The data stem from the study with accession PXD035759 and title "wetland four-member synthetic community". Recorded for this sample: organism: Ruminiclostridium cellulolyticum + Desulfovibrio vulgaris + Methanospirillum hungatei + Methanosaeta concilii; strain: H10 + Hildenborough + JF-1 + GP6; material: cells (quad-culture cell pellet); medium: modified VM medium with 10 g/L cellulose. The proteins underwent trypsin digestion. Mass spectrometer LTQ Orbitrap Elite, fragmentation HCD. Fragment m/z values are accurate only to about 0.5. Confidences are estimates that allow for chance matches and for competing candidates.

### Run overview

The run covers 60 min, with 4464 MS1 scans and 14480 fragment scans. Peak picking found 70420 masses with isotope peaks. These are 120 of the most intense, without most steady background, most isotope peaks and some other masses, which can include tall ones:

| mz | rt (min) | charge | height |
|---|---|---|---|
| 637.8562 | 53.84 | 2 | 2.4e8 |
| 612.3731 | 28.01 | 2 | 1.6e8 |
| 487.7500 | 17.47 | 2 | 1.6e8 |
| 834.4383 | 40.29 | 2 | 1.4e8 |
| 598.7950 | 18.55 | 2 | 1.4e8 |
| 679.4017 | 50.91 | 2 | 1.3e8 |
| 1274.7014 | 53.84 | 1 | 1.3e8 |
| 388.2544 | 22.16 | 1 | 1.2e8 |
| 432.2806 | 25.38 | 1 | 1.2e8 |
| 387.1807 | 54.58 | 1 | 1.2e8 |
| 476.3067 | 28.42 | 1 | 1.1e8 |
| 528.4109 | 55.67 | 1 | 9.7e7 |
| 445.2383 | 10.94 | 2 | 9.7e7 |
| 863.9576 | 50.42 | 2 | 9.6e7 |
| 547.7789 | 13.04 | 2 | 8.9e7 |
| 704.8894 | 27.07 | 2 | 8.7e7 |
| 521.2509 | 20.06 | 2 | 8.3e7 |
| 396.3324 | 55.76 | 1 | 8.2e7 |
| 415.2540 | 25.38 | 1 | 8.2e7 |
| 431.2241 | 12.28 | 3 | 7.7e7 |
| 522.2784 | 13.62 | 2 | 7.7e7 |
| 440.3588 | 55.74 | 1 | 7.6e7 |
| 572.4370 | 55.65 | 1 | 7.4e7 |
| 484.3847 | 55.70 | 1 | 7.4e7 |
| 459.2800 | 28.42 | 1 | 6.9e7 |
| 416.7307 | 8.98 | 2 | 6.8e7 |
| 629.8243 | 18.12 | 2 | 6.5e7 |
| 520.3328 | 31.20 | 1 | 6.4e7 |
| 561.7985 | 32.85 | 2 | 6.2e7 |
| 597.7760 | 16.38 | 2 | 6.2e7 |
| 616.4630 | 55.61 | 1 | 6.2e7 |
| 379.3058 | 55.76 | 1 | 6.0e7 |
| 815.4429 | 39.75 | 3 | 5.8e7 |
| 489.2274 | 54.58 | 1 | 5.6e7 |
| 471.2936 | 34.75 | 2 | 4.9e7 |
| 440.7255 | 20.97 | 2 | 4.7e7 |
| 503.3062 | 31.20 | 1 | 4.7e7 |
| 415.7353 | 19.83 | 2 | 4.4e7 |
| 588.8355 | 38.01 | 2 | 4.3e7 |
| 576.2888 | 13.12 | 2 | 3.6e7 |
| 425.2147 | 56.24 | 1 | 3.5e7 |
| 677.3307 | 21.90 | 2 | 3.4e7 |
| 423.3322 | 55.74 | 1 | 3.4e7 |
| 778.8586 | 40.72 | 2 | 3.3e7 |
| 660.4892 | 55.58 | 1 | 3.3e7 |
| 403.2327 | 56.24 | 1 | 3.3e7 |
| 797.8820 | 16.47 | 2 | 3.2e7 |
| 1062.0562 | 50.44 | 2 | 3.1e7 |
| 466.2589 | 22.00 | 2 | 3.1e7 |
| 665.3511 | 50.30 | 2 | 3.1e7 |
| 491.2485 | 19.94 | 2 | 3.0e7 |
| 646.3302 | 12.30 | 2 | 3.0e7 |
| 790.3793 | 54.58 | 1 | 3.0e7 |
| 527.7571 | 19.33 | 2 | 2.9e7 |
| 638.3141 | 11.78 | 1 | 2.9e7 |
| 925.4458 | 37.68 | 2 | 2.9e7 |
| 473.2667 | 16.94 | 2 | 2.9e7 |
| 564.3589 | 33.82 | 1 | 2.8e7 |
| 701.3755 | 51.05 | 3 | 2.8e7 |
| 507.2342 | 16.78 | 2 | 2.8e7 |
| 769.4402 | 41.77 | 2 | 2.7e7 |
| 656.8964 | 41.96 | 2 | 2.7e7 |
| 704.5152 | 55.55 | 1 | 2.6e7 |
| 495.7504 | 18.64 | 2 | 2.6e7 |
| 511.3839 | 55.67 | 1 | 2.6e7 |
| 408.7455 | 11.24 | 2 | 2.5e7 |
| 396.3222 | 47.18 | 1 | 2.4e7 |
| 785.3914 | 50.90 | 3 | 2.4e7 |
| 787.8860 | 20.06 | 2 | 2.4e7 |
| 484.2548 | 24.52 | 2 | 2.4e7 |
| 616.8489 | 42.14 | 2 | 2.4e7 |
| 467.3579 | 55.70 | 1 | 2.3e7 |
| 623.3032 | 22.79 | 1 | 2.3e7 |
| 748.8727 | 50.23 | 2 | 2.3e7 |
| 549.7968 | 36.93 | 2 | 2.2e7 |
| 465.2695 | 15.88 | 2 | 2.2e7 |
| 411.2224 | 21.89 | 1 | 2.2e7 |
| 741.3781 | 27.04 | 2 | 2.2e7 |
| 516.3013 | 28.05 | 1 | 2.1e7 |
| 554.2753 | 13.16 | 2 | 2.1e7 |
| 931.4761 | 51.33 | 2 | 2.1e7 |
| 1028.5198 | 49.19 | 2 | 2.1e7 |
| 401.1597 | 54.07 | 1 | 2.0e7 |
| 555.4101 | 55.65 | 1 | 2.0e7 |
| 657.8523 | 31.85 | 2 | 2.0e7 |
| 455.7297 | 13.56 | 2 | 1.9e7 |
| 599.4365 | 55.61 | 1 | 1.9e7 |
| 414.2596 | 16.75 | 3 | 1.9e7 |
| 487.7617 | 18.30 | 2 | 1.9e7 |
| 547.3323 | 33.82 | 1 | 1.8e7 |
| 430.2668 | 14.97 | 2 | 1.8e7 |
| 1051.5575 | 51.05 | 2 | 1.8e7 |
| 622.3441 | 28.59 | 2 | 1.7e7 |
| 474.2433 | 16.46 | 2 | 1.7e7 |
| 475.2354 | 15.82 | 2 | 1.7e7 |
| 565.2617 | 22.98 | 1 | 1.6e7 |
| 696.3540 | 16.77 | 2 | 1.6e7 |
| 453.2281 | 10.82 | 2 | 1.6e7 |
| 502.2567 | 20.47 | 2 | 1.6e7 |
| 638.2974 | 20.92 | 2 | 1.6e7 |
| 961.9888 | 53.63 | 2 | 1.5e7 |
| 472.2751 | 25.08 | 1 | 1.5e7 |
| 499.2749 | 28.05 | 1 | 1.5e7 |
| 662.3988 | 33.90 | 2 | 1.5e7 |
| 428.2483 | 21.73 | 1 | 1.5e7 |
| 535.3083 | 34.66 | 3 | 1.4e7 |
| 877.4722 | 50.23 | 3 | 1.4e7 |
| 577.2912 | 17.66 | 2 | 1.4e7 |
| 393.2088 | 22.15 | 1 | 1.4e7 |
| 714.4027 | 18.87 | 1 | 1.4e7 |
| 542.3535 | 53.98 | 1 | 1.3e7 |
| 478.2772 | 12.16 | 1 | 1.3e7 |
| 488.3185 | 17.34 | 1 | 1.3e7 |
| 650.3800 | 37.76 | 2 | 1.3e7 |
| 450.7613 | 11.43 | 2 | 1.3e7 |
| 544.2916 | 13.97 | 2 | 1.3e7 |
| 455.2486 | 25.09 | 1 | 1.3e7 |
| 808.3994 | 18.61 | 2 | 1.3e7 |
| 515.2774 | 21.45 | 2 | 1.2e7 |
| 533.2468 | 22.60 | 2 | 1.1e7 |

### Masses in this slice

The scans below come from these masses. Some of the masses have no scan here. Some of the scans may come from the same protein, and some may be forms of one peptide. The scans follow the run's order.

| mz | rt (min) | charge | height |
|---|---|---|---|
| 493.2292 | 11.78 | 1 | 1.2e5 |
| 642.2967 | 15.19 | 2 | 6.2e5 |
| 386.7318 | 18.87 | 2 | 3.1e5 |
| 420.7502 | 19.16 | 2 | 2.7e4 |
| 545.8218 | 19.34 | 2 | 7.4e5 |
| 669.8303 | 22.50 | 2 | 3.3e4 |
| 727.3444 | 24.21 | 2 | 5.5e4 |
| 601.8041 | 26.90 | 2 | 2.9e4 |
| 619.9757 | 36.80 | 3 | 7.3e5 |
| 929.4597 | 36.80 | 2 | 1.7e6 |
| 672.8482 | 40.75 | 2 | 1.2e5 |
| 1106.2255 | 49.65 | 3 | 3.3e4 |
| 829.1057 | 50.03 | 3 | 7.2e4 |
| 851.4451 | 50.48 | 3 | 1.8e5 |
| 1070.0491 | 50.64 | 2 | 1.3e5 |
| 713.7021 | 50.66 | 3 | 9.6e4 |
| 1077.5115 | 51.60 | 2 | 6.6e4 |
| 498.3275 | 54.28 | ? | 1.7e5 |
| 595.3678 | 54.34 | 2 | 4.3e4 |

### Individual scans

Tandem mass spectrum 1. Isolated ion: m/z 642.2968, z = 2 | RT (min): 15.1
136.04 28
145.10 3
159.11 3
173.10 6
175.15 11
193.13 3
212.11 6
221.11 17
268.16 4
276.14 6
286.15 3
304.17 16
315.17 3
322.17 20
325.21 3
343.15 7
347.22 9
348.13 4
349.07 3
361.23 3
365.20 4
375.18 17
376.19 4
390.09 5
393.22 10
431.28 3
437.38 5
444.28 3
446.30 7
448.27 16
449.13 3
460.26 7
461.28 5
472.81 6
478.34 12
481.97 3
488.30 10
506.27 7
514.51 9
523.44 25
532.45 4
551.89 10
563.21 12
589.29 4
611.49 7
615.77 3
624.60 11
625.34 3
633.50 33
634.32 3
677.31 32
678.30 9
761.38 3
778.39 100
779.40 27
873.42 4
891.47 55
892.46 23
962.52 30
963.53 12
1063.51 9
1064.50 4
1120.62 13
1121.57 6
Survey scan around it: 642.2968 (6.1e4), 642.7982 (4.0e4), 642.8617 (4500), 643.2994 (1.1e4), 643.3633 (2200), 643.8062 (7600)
Likeliest peptide: YGTALTNDSADR (secure)
Source protein: Galactose-1-phosphate uridylyltransferase (galT, B8I4V5)
Peak identities: 175.15 -> y_1; 193.13 -> a_2; 221.11 -> b_2; 304.17 -> b_3-18; 322.17 -> b_3; 343.15 -> y_3-18; 361.23 -> y_3; 365.20 -> a_4; 375.18 -> b_4-18; 393.22 -> b_4; 431.28 -> y_4-17; 446.30 -> y_8^2; 448.27 -> y_4; 449.13 -> y_4 iso1; 478.34 -> a_5; 488.30 -> b_5-18; 506.27 -> b_5; 523.44 -> y_10-18^2; 532.45 -> y_10^2; 551.89 -> y_11-18^2; 563.21 -> y_5; 589.29 -> b_6-18; 633.50 -> precursor-18^2; 677.31 -> y_6; 678.30 -> y_6 iso1; 761.38 -> y_7-17; 778.39 -> y_7; 779.40 -> y_7 iso1; 873.42 -> y_8-18; 891.47 -> y_8; 892.46 -> y_8 iso1; 962.52 -> y_9; 963.53 -> y_9 iso1; 1063.51 -> y_10; 1064.50 -> y_10 iso1; 1120.62 -> y_11; 1121.57 -> y_11 iso1

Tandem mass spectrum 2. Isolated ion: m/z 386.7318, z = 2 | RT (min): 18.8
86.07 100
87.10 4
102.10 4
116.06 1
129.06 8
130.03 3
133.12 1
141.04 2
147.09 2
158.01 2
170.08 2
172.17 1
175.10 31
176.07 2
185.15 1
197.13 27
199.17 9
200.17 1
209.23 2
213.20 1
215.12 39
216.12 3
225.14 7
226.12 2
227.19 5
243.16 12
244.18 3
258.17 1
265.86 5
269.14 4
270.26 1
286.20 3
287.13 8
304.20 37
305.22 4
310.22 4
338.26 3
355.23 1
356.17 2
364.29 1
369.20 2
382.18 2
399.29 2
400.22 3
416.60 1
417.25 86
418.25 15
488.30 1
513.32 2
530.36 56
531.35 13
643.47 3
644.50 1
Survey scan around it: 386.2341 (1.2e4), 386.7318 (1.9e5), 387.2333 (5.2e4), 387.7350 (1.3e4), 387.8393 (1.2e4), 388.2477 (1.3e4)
Likeliest peptide: EINGVIK (uncertain)
Source protein: ATPase-like protein (Mhun_1894, Q2FRK2, Methanospirillum hungatei), if the peptide is right
Peak identities: 86.07 -> Imm-L/I; 102.10 -> a_1; 129.06 -> y_1-18; 215.12 -> a_2; 225.14 -> b_2-18; 243.16 -> b_2; 265.86 -> y_5^2; 530.36 -> y_5; 531.35 -> y_5 iso1; 643.47 -> y_6; 644.50 -> y_6 iso1

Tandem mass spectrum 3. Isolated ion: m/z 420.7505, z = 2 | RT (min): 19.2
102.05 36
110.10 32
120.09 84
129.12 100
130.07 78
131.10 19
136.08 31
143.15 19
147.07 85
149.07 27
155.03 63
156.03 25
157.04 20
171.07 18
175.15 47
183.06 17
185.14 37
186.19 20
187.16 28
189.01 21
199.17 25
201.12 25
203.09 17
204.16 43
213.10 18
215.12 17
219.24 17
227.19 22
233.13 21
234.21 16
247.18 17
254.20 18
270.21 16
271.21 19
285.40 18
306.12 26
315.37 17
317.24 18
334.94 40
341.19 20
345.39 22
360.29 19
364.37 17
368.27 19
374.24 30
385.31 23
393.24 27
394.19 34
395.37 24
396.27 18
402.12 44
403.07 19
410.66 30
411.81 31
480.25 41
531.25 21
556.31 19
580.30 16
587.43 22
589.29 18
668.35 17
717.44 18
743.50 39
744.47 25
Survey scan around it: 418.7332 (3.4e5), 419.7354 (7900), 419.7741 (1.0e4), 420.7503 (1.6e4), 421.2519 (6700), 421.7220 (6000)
Likeliest peptide: PGVNVGIGK (secure)
Source protein: Large ribosomal subunit protein bL27 (rpmA, B8I178)
Peak identities: 129.12 -> y_1-18; 147.07 -> y_1; 155.03 -> b_2; 204.16 -> y_2; 254.20 -> b_3; 317.24 -> y_3; 368.27 -> b_4; 374.24 -> y_4; 411.81 -> precursor-18^2; 587.43 -> y_6; 743.50 -> y_8

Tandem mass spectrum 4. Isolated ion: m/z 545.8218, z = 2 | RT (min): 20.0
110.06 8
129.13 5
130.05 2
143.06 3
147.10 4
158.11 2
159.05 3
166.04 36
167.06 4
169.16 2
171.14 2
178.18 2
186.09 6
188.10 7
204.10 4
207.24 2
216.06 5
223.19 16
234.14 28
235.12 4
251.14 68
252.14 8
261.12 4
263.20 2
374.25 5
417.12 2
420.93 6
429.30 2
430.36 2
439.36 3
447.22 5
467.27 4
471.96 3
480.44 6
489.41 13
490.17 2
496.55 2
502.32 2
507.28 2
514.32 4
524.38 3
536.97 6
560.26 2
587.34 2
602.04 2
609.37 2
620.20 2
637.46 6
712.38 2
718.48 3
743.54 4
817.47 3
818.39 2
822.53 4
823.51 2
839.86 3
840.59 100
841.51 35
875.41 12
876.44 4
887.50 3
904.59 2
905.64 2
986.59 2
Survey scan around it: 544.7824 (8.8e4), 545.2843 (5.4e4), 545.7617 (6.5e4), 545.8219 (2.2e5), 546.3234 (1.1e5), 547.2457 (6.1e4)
Compared with scan 3, the neutral mass is about 250.14 Da heavier. The peaks in common include that scan's y_1, y_2, y_4, y_6 and y_8.
Likeliest peptide: IHPGVNVGIGK (secure)
Source protein: Large ribosomal subunit protein bL27 (rpmA, B8I178)
Peak identities: 110.06 -> Imm-H; 129.13 -> y_1-18; 147.10 -> y_1; 186.09 -> y_2-18; 204.10 -> y_2; 223.19 -> a_2; 234.14 -> b_2-17; 251.14 -> b_2; 374.25 -> y_4; 420.93 -> y_9^2; 489.41 -> y_10^2; 587.34 -> y_6; 743.54 -> y_8; 822.53 -> y_9-18; 840.59 -> y_9; 841.51 -> y_9 iso1; 887.50 -> b_9

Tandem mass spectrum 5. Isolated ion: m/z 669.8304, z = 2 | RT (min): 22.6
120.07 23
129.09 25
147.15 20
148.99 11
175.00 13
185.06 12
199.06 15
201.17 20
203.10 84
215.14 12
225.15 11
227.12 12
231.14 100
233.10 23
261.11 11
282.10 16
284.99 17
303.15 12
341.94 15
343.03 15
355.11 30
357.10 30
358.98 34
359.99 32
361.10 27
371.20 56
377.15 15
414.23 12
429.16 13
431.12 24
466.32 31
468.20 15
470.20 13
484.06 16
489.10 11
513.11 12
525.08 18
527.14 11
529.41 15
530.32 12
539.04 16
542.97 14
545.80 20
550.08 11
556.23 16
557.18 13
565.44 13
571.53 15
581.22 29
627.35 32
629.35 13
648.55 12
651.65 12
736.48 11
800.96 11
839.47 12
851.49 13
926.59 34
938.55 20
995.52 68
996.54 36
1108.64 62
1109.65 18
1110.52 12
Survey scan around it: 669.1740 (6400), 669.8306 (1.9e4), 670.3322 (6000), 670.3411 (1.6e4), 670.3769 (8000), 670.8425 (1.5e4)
Likeliest peptide: TELGSDGNVYGVK (secure)
Source protein: coenzyme-B sulfoethylthiotransferase (mcrG, F4BXY2, Methanothrix soehngenii)
Peak identities: 129.09 -> y_1-18; 147.15 -> y_1; 203.10 -> a_2; 231.14 -> b_2; 303.15 -> y_3; 466.32 -> y_4; 565.44 -> y_5; 736.48 -> y_7; 851.49 -> y_8; 938.55 -> y_9; 995.52 -> y_10; 996.54 -> y_10 iso1; 1108.64 -> y_11; 1109.65 -> y_11 iso1

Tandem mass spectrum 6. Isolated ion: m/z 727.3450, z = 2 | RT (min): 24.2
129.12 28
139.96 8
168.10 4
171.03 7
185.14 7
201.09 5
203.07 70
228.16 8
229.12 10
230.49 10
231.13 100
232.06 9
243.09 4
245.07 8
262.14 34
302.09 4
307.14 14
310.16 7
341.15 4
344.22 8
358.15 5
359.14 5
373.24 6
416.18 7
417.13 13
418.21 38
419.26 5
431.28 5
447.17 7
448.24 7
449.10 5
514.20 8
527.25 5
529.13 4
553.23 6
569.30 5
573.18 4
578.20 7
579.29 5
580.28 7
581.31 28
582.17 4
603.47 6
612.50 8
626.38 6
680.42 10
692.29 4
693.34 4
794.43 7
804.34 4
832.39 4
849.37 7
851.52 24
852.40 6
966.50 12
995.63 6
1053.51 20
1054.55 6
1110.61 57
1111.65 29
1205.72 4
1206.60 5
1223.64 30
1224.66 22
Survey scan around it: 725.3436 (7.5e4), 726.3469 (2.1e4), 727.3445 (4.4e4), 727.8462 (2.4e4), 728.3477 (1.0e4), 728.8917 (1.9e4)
Against scan 5, this peptide measures about 115.03 Da heavier. Recurring here: that scan's b_2. Shifted by that mass: that scan's y_1 to 262.14 (y_2 here), y_3 to 418.21 (y_4 here), y_4 to 581.31 (y_5 here), y_5 to 680.42 (y_6 here), y_7 to 851.52 (y_8 here).
Likeliest peptide: TELGSDGNVYGVKD (secure)
Source protein: coenzyme-B sulfoethylthiotransferase (mcrG, F4BXY2, Methanothrix soehngenii)
Peak identities: 203.07 -> a_2; 231.13 -> b_2; 245.07 -> y_2-17; 262.14 -> y_2; 344.22 -> b_3; 373.24 -> a_4; 418.21 -> y_4; 419.26 -> y_4 iso1; 527.25 -> y_10^2; 581.31 -> y_5; 582.17 -> y_5 iso1; 612.50 -> y_12^2; 680.42 -> y_6; 794.43 -> y_7; 851.52 -> y_8; 852.40 -> y_8 iso1; 966.50 -> y_9; 1053.51 -> y_10; 1054.55 -> y_10 iso1; 1110.61 -> y_11; 1111.65 -> y_11 iso1; 1205.72 -> y_12-18; 1206.60 -> y_12-17; 1223.64 -> y_12; 1224.66 -> y_12 iso1

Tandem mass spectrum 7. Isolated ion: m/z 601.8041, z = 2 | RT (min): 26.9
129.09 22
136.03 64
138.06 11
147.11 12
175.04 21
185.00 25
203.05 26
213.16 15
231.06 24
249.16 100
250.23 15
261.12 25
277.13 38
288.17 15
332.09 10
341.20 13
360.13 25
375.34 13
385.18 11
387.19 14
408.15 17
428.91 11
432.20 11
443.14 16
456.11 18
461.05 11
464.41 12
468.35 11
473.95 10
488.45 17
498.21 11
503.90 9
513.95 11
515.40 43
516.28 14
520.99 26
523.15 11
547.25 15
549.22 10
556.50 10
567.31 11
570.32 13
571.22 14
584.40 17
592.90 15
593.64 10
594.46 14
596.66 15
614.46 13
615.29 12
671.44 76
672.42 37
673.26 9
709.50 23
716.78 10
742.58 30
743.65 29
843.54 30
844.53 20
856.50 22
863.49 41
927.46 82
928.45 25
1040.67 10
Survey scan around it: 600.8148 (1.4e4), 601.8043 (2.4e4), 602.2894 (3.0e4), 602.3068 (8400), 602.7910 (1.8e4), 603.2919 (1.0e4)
Likeliest peptide: DDETAGVNIIR (secure)
Source protein: Chaperonin GroEL (groEL, Q72AL6, Nitratidesulfovibrio vulgaris)
Peak identities: 175.04 -> y_1; 203.05 -> a_2; 213.16 -> b_2-18; 231.06 -> b_2; 288.17 -> y_2; 332.09 -> a_3; 360.13 -> b_3; 443.14 -> b_4-18; 461.05 -> b_4; 515.40 -> y_4; 516.28 -> y_4 iso1; 571.22 -> b_6-18; 592.90 -> precursor-18^2; 614.46 -> y_5; 671.44 -> y_6; 672.42 -> y_6 iso1; 742.58 -> y_7; 843.54 -> y_8; 844.53 -> y_8 iso1

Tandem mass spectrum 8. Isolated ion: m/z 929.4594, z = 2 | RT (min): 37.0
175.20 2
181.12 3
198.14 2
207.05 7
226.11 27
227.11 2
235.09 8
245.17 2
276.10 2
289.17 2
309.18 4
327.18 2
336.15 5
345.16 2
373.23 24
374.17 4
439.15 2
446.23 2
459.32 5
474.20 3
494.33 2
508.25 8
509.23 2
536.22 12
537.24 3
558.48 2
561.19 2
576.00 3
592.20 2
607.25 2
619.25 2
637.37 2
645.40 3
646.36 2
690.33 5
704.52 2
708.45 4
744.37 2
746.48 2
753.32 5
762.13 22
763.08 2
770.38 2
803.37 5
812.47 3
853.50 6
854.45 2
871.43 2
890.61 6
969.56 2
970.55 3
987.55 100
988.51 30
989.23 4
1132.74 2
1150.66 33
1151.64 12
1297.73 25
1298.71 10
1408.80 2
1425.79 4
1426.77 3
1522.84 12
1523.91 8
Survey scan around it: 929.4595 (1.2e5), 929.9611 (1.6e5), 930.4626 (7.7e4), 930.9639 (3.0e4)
Likeliest peptide: AYTPQFYPGSTSVGINR (secure)
Source protein: coenzyme-B sulfoethylthiotransferase (mcrG, F4BXY2, Methanothrix soehngenii)
Peak identities: 175.20 -> y_1; 207.05 -> a_2; 235.09 -> b_2; 289.17 -> y_2; 336.15 -> b_3; 459.32 -> y_4; 558.48 -> y_5; 576.00 -> y_11^2; 645.40 -> y_6; 690.33 -> b_6-18; 708.45 -> b_6; 746.48 -> y_7; 762.13 -> y_14^2; 812.47 -> y_15^2; 853.50 -> b_7-18; 871.43 -> b_7; 890.61 -> y_9; 969.56 -> y_10-18; 970.55 -> y_10-17; 987.55 -> y_10; 988.51 -> y_10 iso1; 1150.66 -> y_11; 1151.64 -> y_11 iso1; 1297.73 -> y_12; 1298.71 -> y_12 iso1; 1425.79 -> y_13; 1426.77 -> y_13 iso1; 1522.84 -> y_14; 1523.91 -> y_14 iso1

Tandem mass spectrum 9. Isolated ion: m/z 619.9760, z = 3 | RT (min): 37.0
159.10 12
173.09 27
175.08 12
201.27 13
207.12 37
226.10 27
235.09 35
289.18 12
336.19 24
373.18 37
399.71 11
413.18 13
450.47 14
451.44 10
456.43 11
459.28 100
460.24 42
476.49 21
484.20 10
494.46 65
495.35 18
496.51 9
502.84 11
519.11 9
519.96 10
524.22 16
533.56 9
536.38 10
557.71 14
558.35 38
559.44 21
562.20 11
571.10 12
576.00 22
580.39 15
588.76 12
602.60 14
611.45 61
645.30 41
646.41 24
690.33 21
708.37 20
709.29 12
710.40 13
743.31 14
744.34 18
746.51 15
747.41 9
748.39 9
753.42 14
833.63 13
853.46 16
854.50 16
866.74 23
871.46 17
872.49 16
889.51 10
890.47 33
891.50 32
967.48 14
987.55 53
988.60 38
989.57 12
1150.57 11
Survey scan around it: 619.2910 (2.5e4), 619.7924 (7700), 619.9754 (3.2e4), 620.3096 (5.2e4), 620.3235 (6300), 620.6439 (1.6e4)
The same neutral mass as scan 8, at another charge and at about the same time. Shared peaks include that scan's y_4, y_5, y_6, y_7, y_9, y_10, y_11 and y_11^2.
Likeliest peptide: AYTPQFYPGSTSVGINR (secure)
Source protein: coenzyme-B sulfoethylthiotransferase (mcrG, F4BXY2, Methanothrix soehngenii)
Peak identities: 175.08 -> y_1; 207.12 -> a_2; 235.09 -> b_2; 289.18 -> y_2; 336.19 -> b_3; 459.28 -> y_4; 460.24 -> y_4 iso1; 494.46 -> y_10^2; 558.35 -> y_5; 576.00 -> y_11^2; 645.30 -> y_6; 690.33 -> b_6-18; 708.37 -> b_6; 709.29 -> b_6 iso1; 746.51 -> y_7; 747.41 -> y_7 iso1; 833.63 -> b_16-18^2 or y_8; 853.46 -> b_7-18; 871.46 -> b_7; 890.47 -> y_9; 987.55 -> y_10; 988.60 -> y_10 iso1; 1150.57 -> y_11

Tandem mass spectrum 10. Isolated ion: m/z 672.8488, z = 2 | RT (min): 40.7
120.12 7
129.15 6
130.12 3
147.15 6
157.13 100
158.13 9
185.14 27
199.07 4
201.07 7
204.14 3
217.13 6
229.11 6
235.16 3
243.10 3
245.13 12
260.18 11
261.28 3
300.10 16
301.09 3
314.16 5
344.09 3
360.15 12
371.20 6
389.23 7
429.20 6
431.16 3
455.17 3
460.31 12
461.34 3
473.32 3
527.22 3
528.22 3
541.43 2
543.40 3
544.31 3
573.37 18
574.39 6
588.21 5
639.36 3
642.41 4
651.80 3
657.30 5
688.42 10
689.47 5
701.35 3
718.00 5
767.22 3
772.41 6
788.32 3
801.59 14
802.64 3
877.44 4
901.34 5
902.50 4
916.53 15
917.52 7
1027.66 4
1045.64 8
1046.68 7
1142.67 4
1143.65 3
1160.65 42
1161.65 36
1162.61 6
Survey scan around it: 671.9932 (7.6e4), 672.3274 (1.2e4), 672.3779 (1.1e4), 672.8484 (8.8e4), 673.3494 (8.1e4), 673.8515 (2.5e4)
Likeliest peptide: AIDEDLDLAEIK (secure)
Source protein: Peptidase S1 and S6 chymotrypsin/Hap (Ccel_1938, B8I3E3)
Peak identities: 129.15 -> y_1-18; 147.15 -> y_1; 157.13 -> a_2; 185.14 -> b_2; 243.10 -> y_2-17; 260.18 -> y_2; 300.10 -> b_3; 371.20 -> y_3-18; 389.23 -> y_3; 429.20 -> b_4; 460.31 -> y_4; 461.34 -> y_4 iso1; 544.31 -> b_5; 573.37 -> y_5; 574.39 -> y_5 iso1; 639.36 -> b_6-18; 657.30 -> b_6; 688.42 -> y_6; 689.47 -> y_6 iso1; 772.41 -> b_7; 801.59 -> y_7; 802.64 -> y_7 iso1; 916.53 -> y_8; 917.52 -> y_8 iso1; 1027.66 -> y_9-18; 1045.64 -> y_9; 1142.67 -> y_10-18; 1160.65 -> y_10; 1161.65 -> y_10 iso1

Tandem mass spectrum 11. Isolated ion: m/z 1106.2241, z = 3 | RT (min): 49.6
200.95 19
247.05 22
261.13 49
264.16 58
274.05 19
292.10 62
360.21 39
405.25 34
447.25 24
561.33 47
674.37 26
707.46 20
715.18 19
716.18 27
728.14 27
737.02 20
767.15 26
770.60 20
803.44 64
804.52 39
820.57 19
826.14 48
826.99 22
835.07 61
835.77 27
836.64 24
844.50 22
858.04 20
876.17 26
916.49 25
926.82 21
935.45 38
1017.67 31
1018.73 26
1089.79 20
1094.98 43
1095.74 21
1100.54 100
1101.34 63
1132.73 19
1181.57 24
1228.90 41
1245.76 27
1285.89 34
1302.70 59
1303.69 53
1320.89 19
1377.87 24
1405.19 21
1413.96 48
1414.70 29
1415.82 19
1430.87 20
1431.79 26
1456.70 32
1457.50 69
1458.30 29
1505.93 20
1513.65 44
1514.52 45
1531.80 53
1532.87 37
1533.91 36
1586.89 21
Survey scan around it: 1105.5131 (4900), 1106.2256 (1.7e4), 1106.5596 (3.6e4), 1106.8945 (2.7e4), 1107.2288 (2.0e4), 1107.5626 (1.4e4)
Likeliest peptide: QYISADAISSHLEGITVTQGNNTIEINSVNK (secure)
Source protein: Peptidase S1 and S6 chymotrypsin/Hap (Ccel_1938, B8I3E3)
Peak identities: 261.13 -> y_2; 264.16 -> a_2; 274.05 -> b_2-18; 292.10 -> b_2; 360.21 -> y_3; 405.25 -> b_3; 447.25 -> y_4; 561.33 -> y_5; 674.37 -> y_6; 716.18 -> y_13^2; 737.02 -> b_14^2; 803.44 -> y_7; 804.52 -> y_7 iso1; 835.07 -> b_16-18^2; 916.49 -> y_8; 1017.67 -> y_9; 1100.54 -> precursor-18^3; 1245.76 -> y_11; 1302.70 -> y_12; 1303.69 -> y_12 iso1; 1377.87 -> y_26^2; 1430.87 -> y_13; 1456.70 -> y_28^2; 1513.65 -> y_29^2; 1531.80 -> y_14; 1532.87 -> y_14 iso1

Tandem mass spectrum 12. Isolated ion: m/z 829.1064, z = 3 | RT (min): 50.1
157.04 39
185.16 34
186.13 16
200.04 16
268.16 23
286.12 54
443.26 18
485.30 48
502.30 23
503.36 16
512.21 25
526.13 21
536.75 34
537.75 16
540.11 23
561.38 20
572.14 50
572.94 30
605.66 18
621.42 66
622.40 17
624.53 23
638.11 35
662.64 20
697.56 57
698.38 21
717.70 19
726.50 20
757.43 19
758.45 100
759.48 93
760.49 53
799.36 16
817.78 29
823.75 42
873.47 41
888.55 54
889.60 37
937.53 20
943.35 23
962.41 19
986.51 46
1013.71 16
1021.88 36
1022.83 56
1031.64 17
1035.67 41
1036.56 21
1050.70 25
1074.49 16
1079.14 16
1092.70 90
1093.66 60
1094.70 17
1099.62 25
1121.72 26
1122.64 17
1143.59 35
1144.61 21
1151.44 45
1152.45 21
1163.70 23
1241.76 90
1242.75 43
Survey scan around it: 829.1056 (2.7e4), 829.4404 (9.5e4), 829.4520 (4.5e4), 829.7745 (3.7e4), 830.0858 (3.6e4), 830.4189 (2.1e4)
Likeliest peptide: AIEEPLRQIASNAGFEGSIVVER (secure)
Source protein: Chaperonin GroEL (groEL, Q72AL6, Nitratidesulfovibrio vulgaris)
Peak identities: 157.04 -> a_2 or y_1-18; 185.16 -> b_2; 286.12 -> a_3; 443.26 -> b_4; 502.30 -> y_4; 526.13 -> b_9^2; 561.38 -> b_10^2; 697.56 -> b_13^2; 799.36 -> b_15^2; 888.55 -> y_8; 889.60 -> y_8 iso1; 937.53 -> b_8; 1021.88 -> y_19^2; 1035.67 -> y_9; 1036.56 -> y_9 iso1; 1050.70 -> b_9; 1092.70 -> y_10; 1093.66 -> y_10 iso1; 1121.72 -> b_10; 1122.64 -> b_10 iso1; 1151.44 -> y_21^2; 1163.70 -> y_11

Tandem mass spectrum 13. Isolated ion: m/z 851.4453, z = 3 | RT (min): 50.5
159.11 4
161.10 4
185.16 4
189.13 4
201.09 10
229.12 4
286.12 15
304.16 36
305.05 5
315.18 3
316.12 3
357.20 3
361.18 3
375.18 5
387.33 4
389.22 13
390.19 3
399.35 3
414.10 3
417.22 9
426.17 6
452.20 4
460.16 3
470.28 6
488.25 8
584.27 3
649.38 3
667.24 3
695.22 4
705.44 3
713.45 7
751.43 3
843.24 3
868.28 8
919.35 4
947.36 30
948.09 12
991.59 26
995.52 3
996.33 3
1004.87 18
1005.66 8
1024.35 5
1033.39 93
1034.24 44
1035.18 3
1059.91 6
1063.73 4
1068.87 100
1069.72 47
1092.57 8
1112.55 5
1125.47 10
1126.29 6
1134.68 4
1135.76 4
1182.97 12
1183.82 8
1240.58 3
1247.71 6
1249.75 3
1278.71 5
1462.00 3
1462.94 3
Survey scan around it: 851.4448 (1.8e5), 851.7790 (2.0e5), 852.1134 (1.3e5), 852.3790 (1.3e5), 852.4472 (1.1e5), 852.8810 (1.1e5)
Likeliest peptide: TSDIAGDGTTTATILAQAIYREGVK (secure)
Source protein: Chaperonin GroEL (groEL, Q72AL6, Nitratidesulfovibrio vulgaris)
Peak identities: 161.10 -> a_2; 189.13 -> b_2; 229.12 -> y_2-17; 286.12 -> b_3-18 or y_3-17; 304.16 -> b_3; 389.22 -> a_4; 417.22 -> b_4; 470.28 -> b_5-18; 488.25 -> b_5; 751.43 -> y_6; 868.28 -> y_16^2; 919.35 -> b_10; 947.36 -> y_18^2; 1004.87 -> y_19^2; 1033.39 -> y_20^2; 1063.73 -> y_9; 1068.87 -> y_21^2; 1125.47 -> y_22^2 or b_22^2; 1134.68 -> y_10; 1182.97 -> y_23^2; 1247.71 -> y_11; 1462.00 -> y_13; 1462.94 -> y_13 iso1

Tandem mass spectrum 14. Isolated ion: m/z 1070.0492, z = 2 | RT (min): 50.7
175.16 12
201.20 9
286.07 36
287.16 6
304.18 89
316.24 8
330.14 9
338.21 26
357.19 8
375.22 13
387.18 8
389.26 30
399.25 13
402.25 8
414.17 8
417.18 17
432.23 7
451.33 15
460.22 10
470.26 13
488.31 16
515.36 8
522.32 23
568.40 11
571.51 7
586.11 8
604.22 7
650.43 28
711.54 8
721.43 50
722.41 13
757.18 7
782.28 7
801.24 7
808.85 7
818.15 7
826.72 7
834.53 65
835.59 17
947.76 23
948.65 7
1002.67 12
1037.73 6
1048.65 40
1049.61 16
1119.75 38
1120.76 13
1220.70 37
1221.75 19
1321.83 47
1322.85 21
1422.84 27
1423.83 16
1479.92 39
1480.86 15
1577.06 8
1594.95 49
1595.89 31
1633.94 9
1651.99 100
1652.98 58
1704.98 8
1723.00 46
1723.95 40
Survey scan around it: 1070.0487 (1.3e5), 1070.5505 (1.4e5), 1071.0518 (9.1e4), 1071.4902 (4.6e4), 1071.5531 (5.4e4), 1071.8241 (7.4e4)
Compared with scan 13, the neutral mass is about 413.23 Da lighter. Recurring here: that scan's b_3, b_4 and b_5. Shifted by that mass: that scan's y_6 to 338.21 (y_2 here), y_9 to 650.43 (y_5 here), y_10 to 721.43 (y_6 here), y_11 to 834.53 (y_7 here), y_13 to 1048.65 (y_9 here).
Likeliest peptide: TSDIAGDGTTTATILAQAIYR (secure)
Source protein: Chaperonin GroEL (groEL, Q72AL6, Nitratidesulfovibrio vulgaris)
Peak identities: 175.16 -> y_1; 286.07 -> b_3-18; 304.18 -> b_3; 338.21 -> y_2; 389.26 -> a_4; 399.25 -> b_4-18; 417.18 -> b_4; 451.33 -> y_3; 460.22 -> a_5; 470.26 -> b_5-18; 488.31 -> b_5; 522.32 -> y_4; 650.43 -> y_5; 721.43 -> y_6; 722.41 -> y_6 iso1; 826.72 -> y_16^2; 834.53 -> y_7; 835.59 -> y_7 iso1; 947.76 -> y_8; 948.65 -> y_8 iso1; 1048.65 -> y_9; 1049.61 -> y_9 iso1; 1119.75 -> y_10; 1120.76 -> y_10 iso1; 1220.70 -> y_11; 1221.75 -> y_11 iso1; 1321.83 -> y_12; 1322.85 -> y_12 iso1; 1422.84 -> y_13; 1423.83 -> y_13 iso1; 1479.92 -> y_14; 1480.86 -> y_14 iso1; 1594.95 -> y_15; 1595.89 -> y_15 iso1; 1633.94 -> y_16-18; 1651.99 -> y_16; 1652.98 -> y_16 iso1; 1704.98 -> y_17-18; 1723.00 -> y_17; 1723.95 -> y_17 iso1

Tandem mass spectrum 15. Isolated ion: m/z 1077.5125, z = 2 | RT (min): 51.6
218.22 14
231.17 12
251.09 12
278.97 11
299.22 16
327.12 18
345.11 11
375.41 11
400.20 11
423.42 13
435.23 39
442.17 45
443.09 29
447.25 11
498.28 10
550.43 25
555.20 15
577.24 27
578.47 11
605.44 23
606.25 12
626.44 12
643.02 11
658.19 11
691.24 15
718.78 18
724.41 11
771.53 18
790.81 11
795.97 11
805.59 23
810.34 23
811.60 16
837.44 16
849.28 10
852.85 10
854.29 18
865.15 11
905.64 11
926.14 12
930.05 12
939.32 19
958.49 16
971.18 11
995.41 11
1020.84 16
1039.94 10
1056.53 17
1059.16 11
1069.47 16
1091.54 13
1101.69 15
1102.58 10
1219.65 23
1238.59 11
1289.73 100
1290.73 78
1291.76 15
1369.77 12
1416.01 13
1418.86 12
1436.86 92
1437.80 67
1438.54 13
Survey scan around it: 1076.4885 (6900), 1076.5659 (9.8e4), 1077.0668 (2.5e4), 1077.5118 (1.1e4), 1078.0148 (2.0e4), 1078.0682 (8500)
Likeliest peptide: YYDYIFPTGNEQIDFLR (secure)
Source protein: Methyltransferase type 11 (Ccel_1149, B8I006)
Peak identities: 299.22 -> a_2; 327.12 -> b_2; 435.23 -> y_3; 442.17 -> b_3; 550.43 -> y_4; 577.24 -> a_4; 605.44 -> b_4; 606.25 -> b_4 iso1; 837.44 -> a_6; 1091.54 -> y_9; 1289.73 -> y_11; 1290.73 -> y_11 iso1; 1418.86 -> y_12-18; 1436.86 -> y_12; 1437.80 -> y_12 iso1

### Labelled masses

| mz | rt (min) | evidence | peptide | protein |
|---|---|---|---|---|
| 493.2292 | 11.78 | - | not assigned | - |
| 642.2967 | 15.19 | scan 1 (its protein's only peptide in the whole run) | YGTALTNDSADR | galT (rests on one peptide) |
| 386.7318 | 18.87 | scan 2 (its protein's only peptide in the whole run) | EINGVIK (uncertain) | ATPase-like protein (Q2FRK2), if the peptide is right (rests on one peptide) |
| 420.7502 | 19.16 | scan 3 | PGVNVGIGK | rpmA |
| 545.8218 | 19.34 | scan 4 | IHPGVNVGIGK | rpmA |
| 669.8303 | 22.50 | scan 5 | TELGSDGNVYGVK | mcrG |
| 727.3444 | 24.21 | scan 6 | TELGSDGNVYGVKD | mcrG |
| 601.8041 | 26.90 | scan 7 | DDETAGVNIIR | groEL |
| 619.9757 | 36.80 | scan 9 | AYTPQFYPGSTSVGINR | mcrG |
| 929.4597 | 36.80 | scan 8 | AYTPQFYPGSTSVGINR | mcrG |
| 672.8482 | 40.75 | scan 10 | AIDEDLDLAEIK | Peptidase S1 and S6 chymotrypsin/Hap (B8I3E3) |
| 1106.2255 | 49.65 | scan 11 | QYISADAISSHLEGITVTQGNNTIEINSVNK | Peptidase S1 and S6 chymotrypsin/Hap (B8I3E3) |
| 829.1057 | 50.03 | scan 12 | AIEEPLRQIASNAGFEGSIVVER | groEL |
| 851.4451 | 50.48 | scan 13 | TSDIAGDGTTTATILAQAIYREGVK | groEL |
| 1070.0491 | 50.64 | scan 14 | TSDIAGDGTTTATILAQAIYR | groEL |
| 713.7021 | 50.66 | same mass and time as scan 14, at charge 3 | TSDIAGDGTTTATILAQAIYR | groEL |
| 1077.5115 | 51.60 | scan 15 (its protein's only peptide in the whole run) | YYDYIFPTGNEQIDFLR | Methyltransferase type 11 (B8I006) (rests on one peptide) |
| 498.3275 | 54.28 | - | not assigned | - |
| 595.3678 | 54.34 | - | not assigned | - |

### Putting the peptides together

- Scans 3 and 4: 2 peptides of Large ribosomal subunit protein bL27 (rpmA, B8I178). These scans cover residues 53-63 of its 93 residues.
- Scans 5, 6, 8 and 9: 3 peptides of coenzyme-B sulfoethylthiotransferase (mcrG, F4BXY2, Methanothrix soehngenii). These scans cover residues 2-18 and 176-189 of its 255 residues.
- Scans 7, 12, 13 and 14: 4 peptides of Chaperonin GroEL (groEL, Q72AL6, Nitratidesulfovibrio vulgaris). These scans cover residues 81-105, 434-444 and 446-468 of its 547 residues.
- Scans 10 and 11: 2 peptides of Peptidase S1 and S6 chymotrypsin/Hap (Ccel_1938, B8I3E3). These scans cover residues 48-78 and 154-165 of its 377 residues.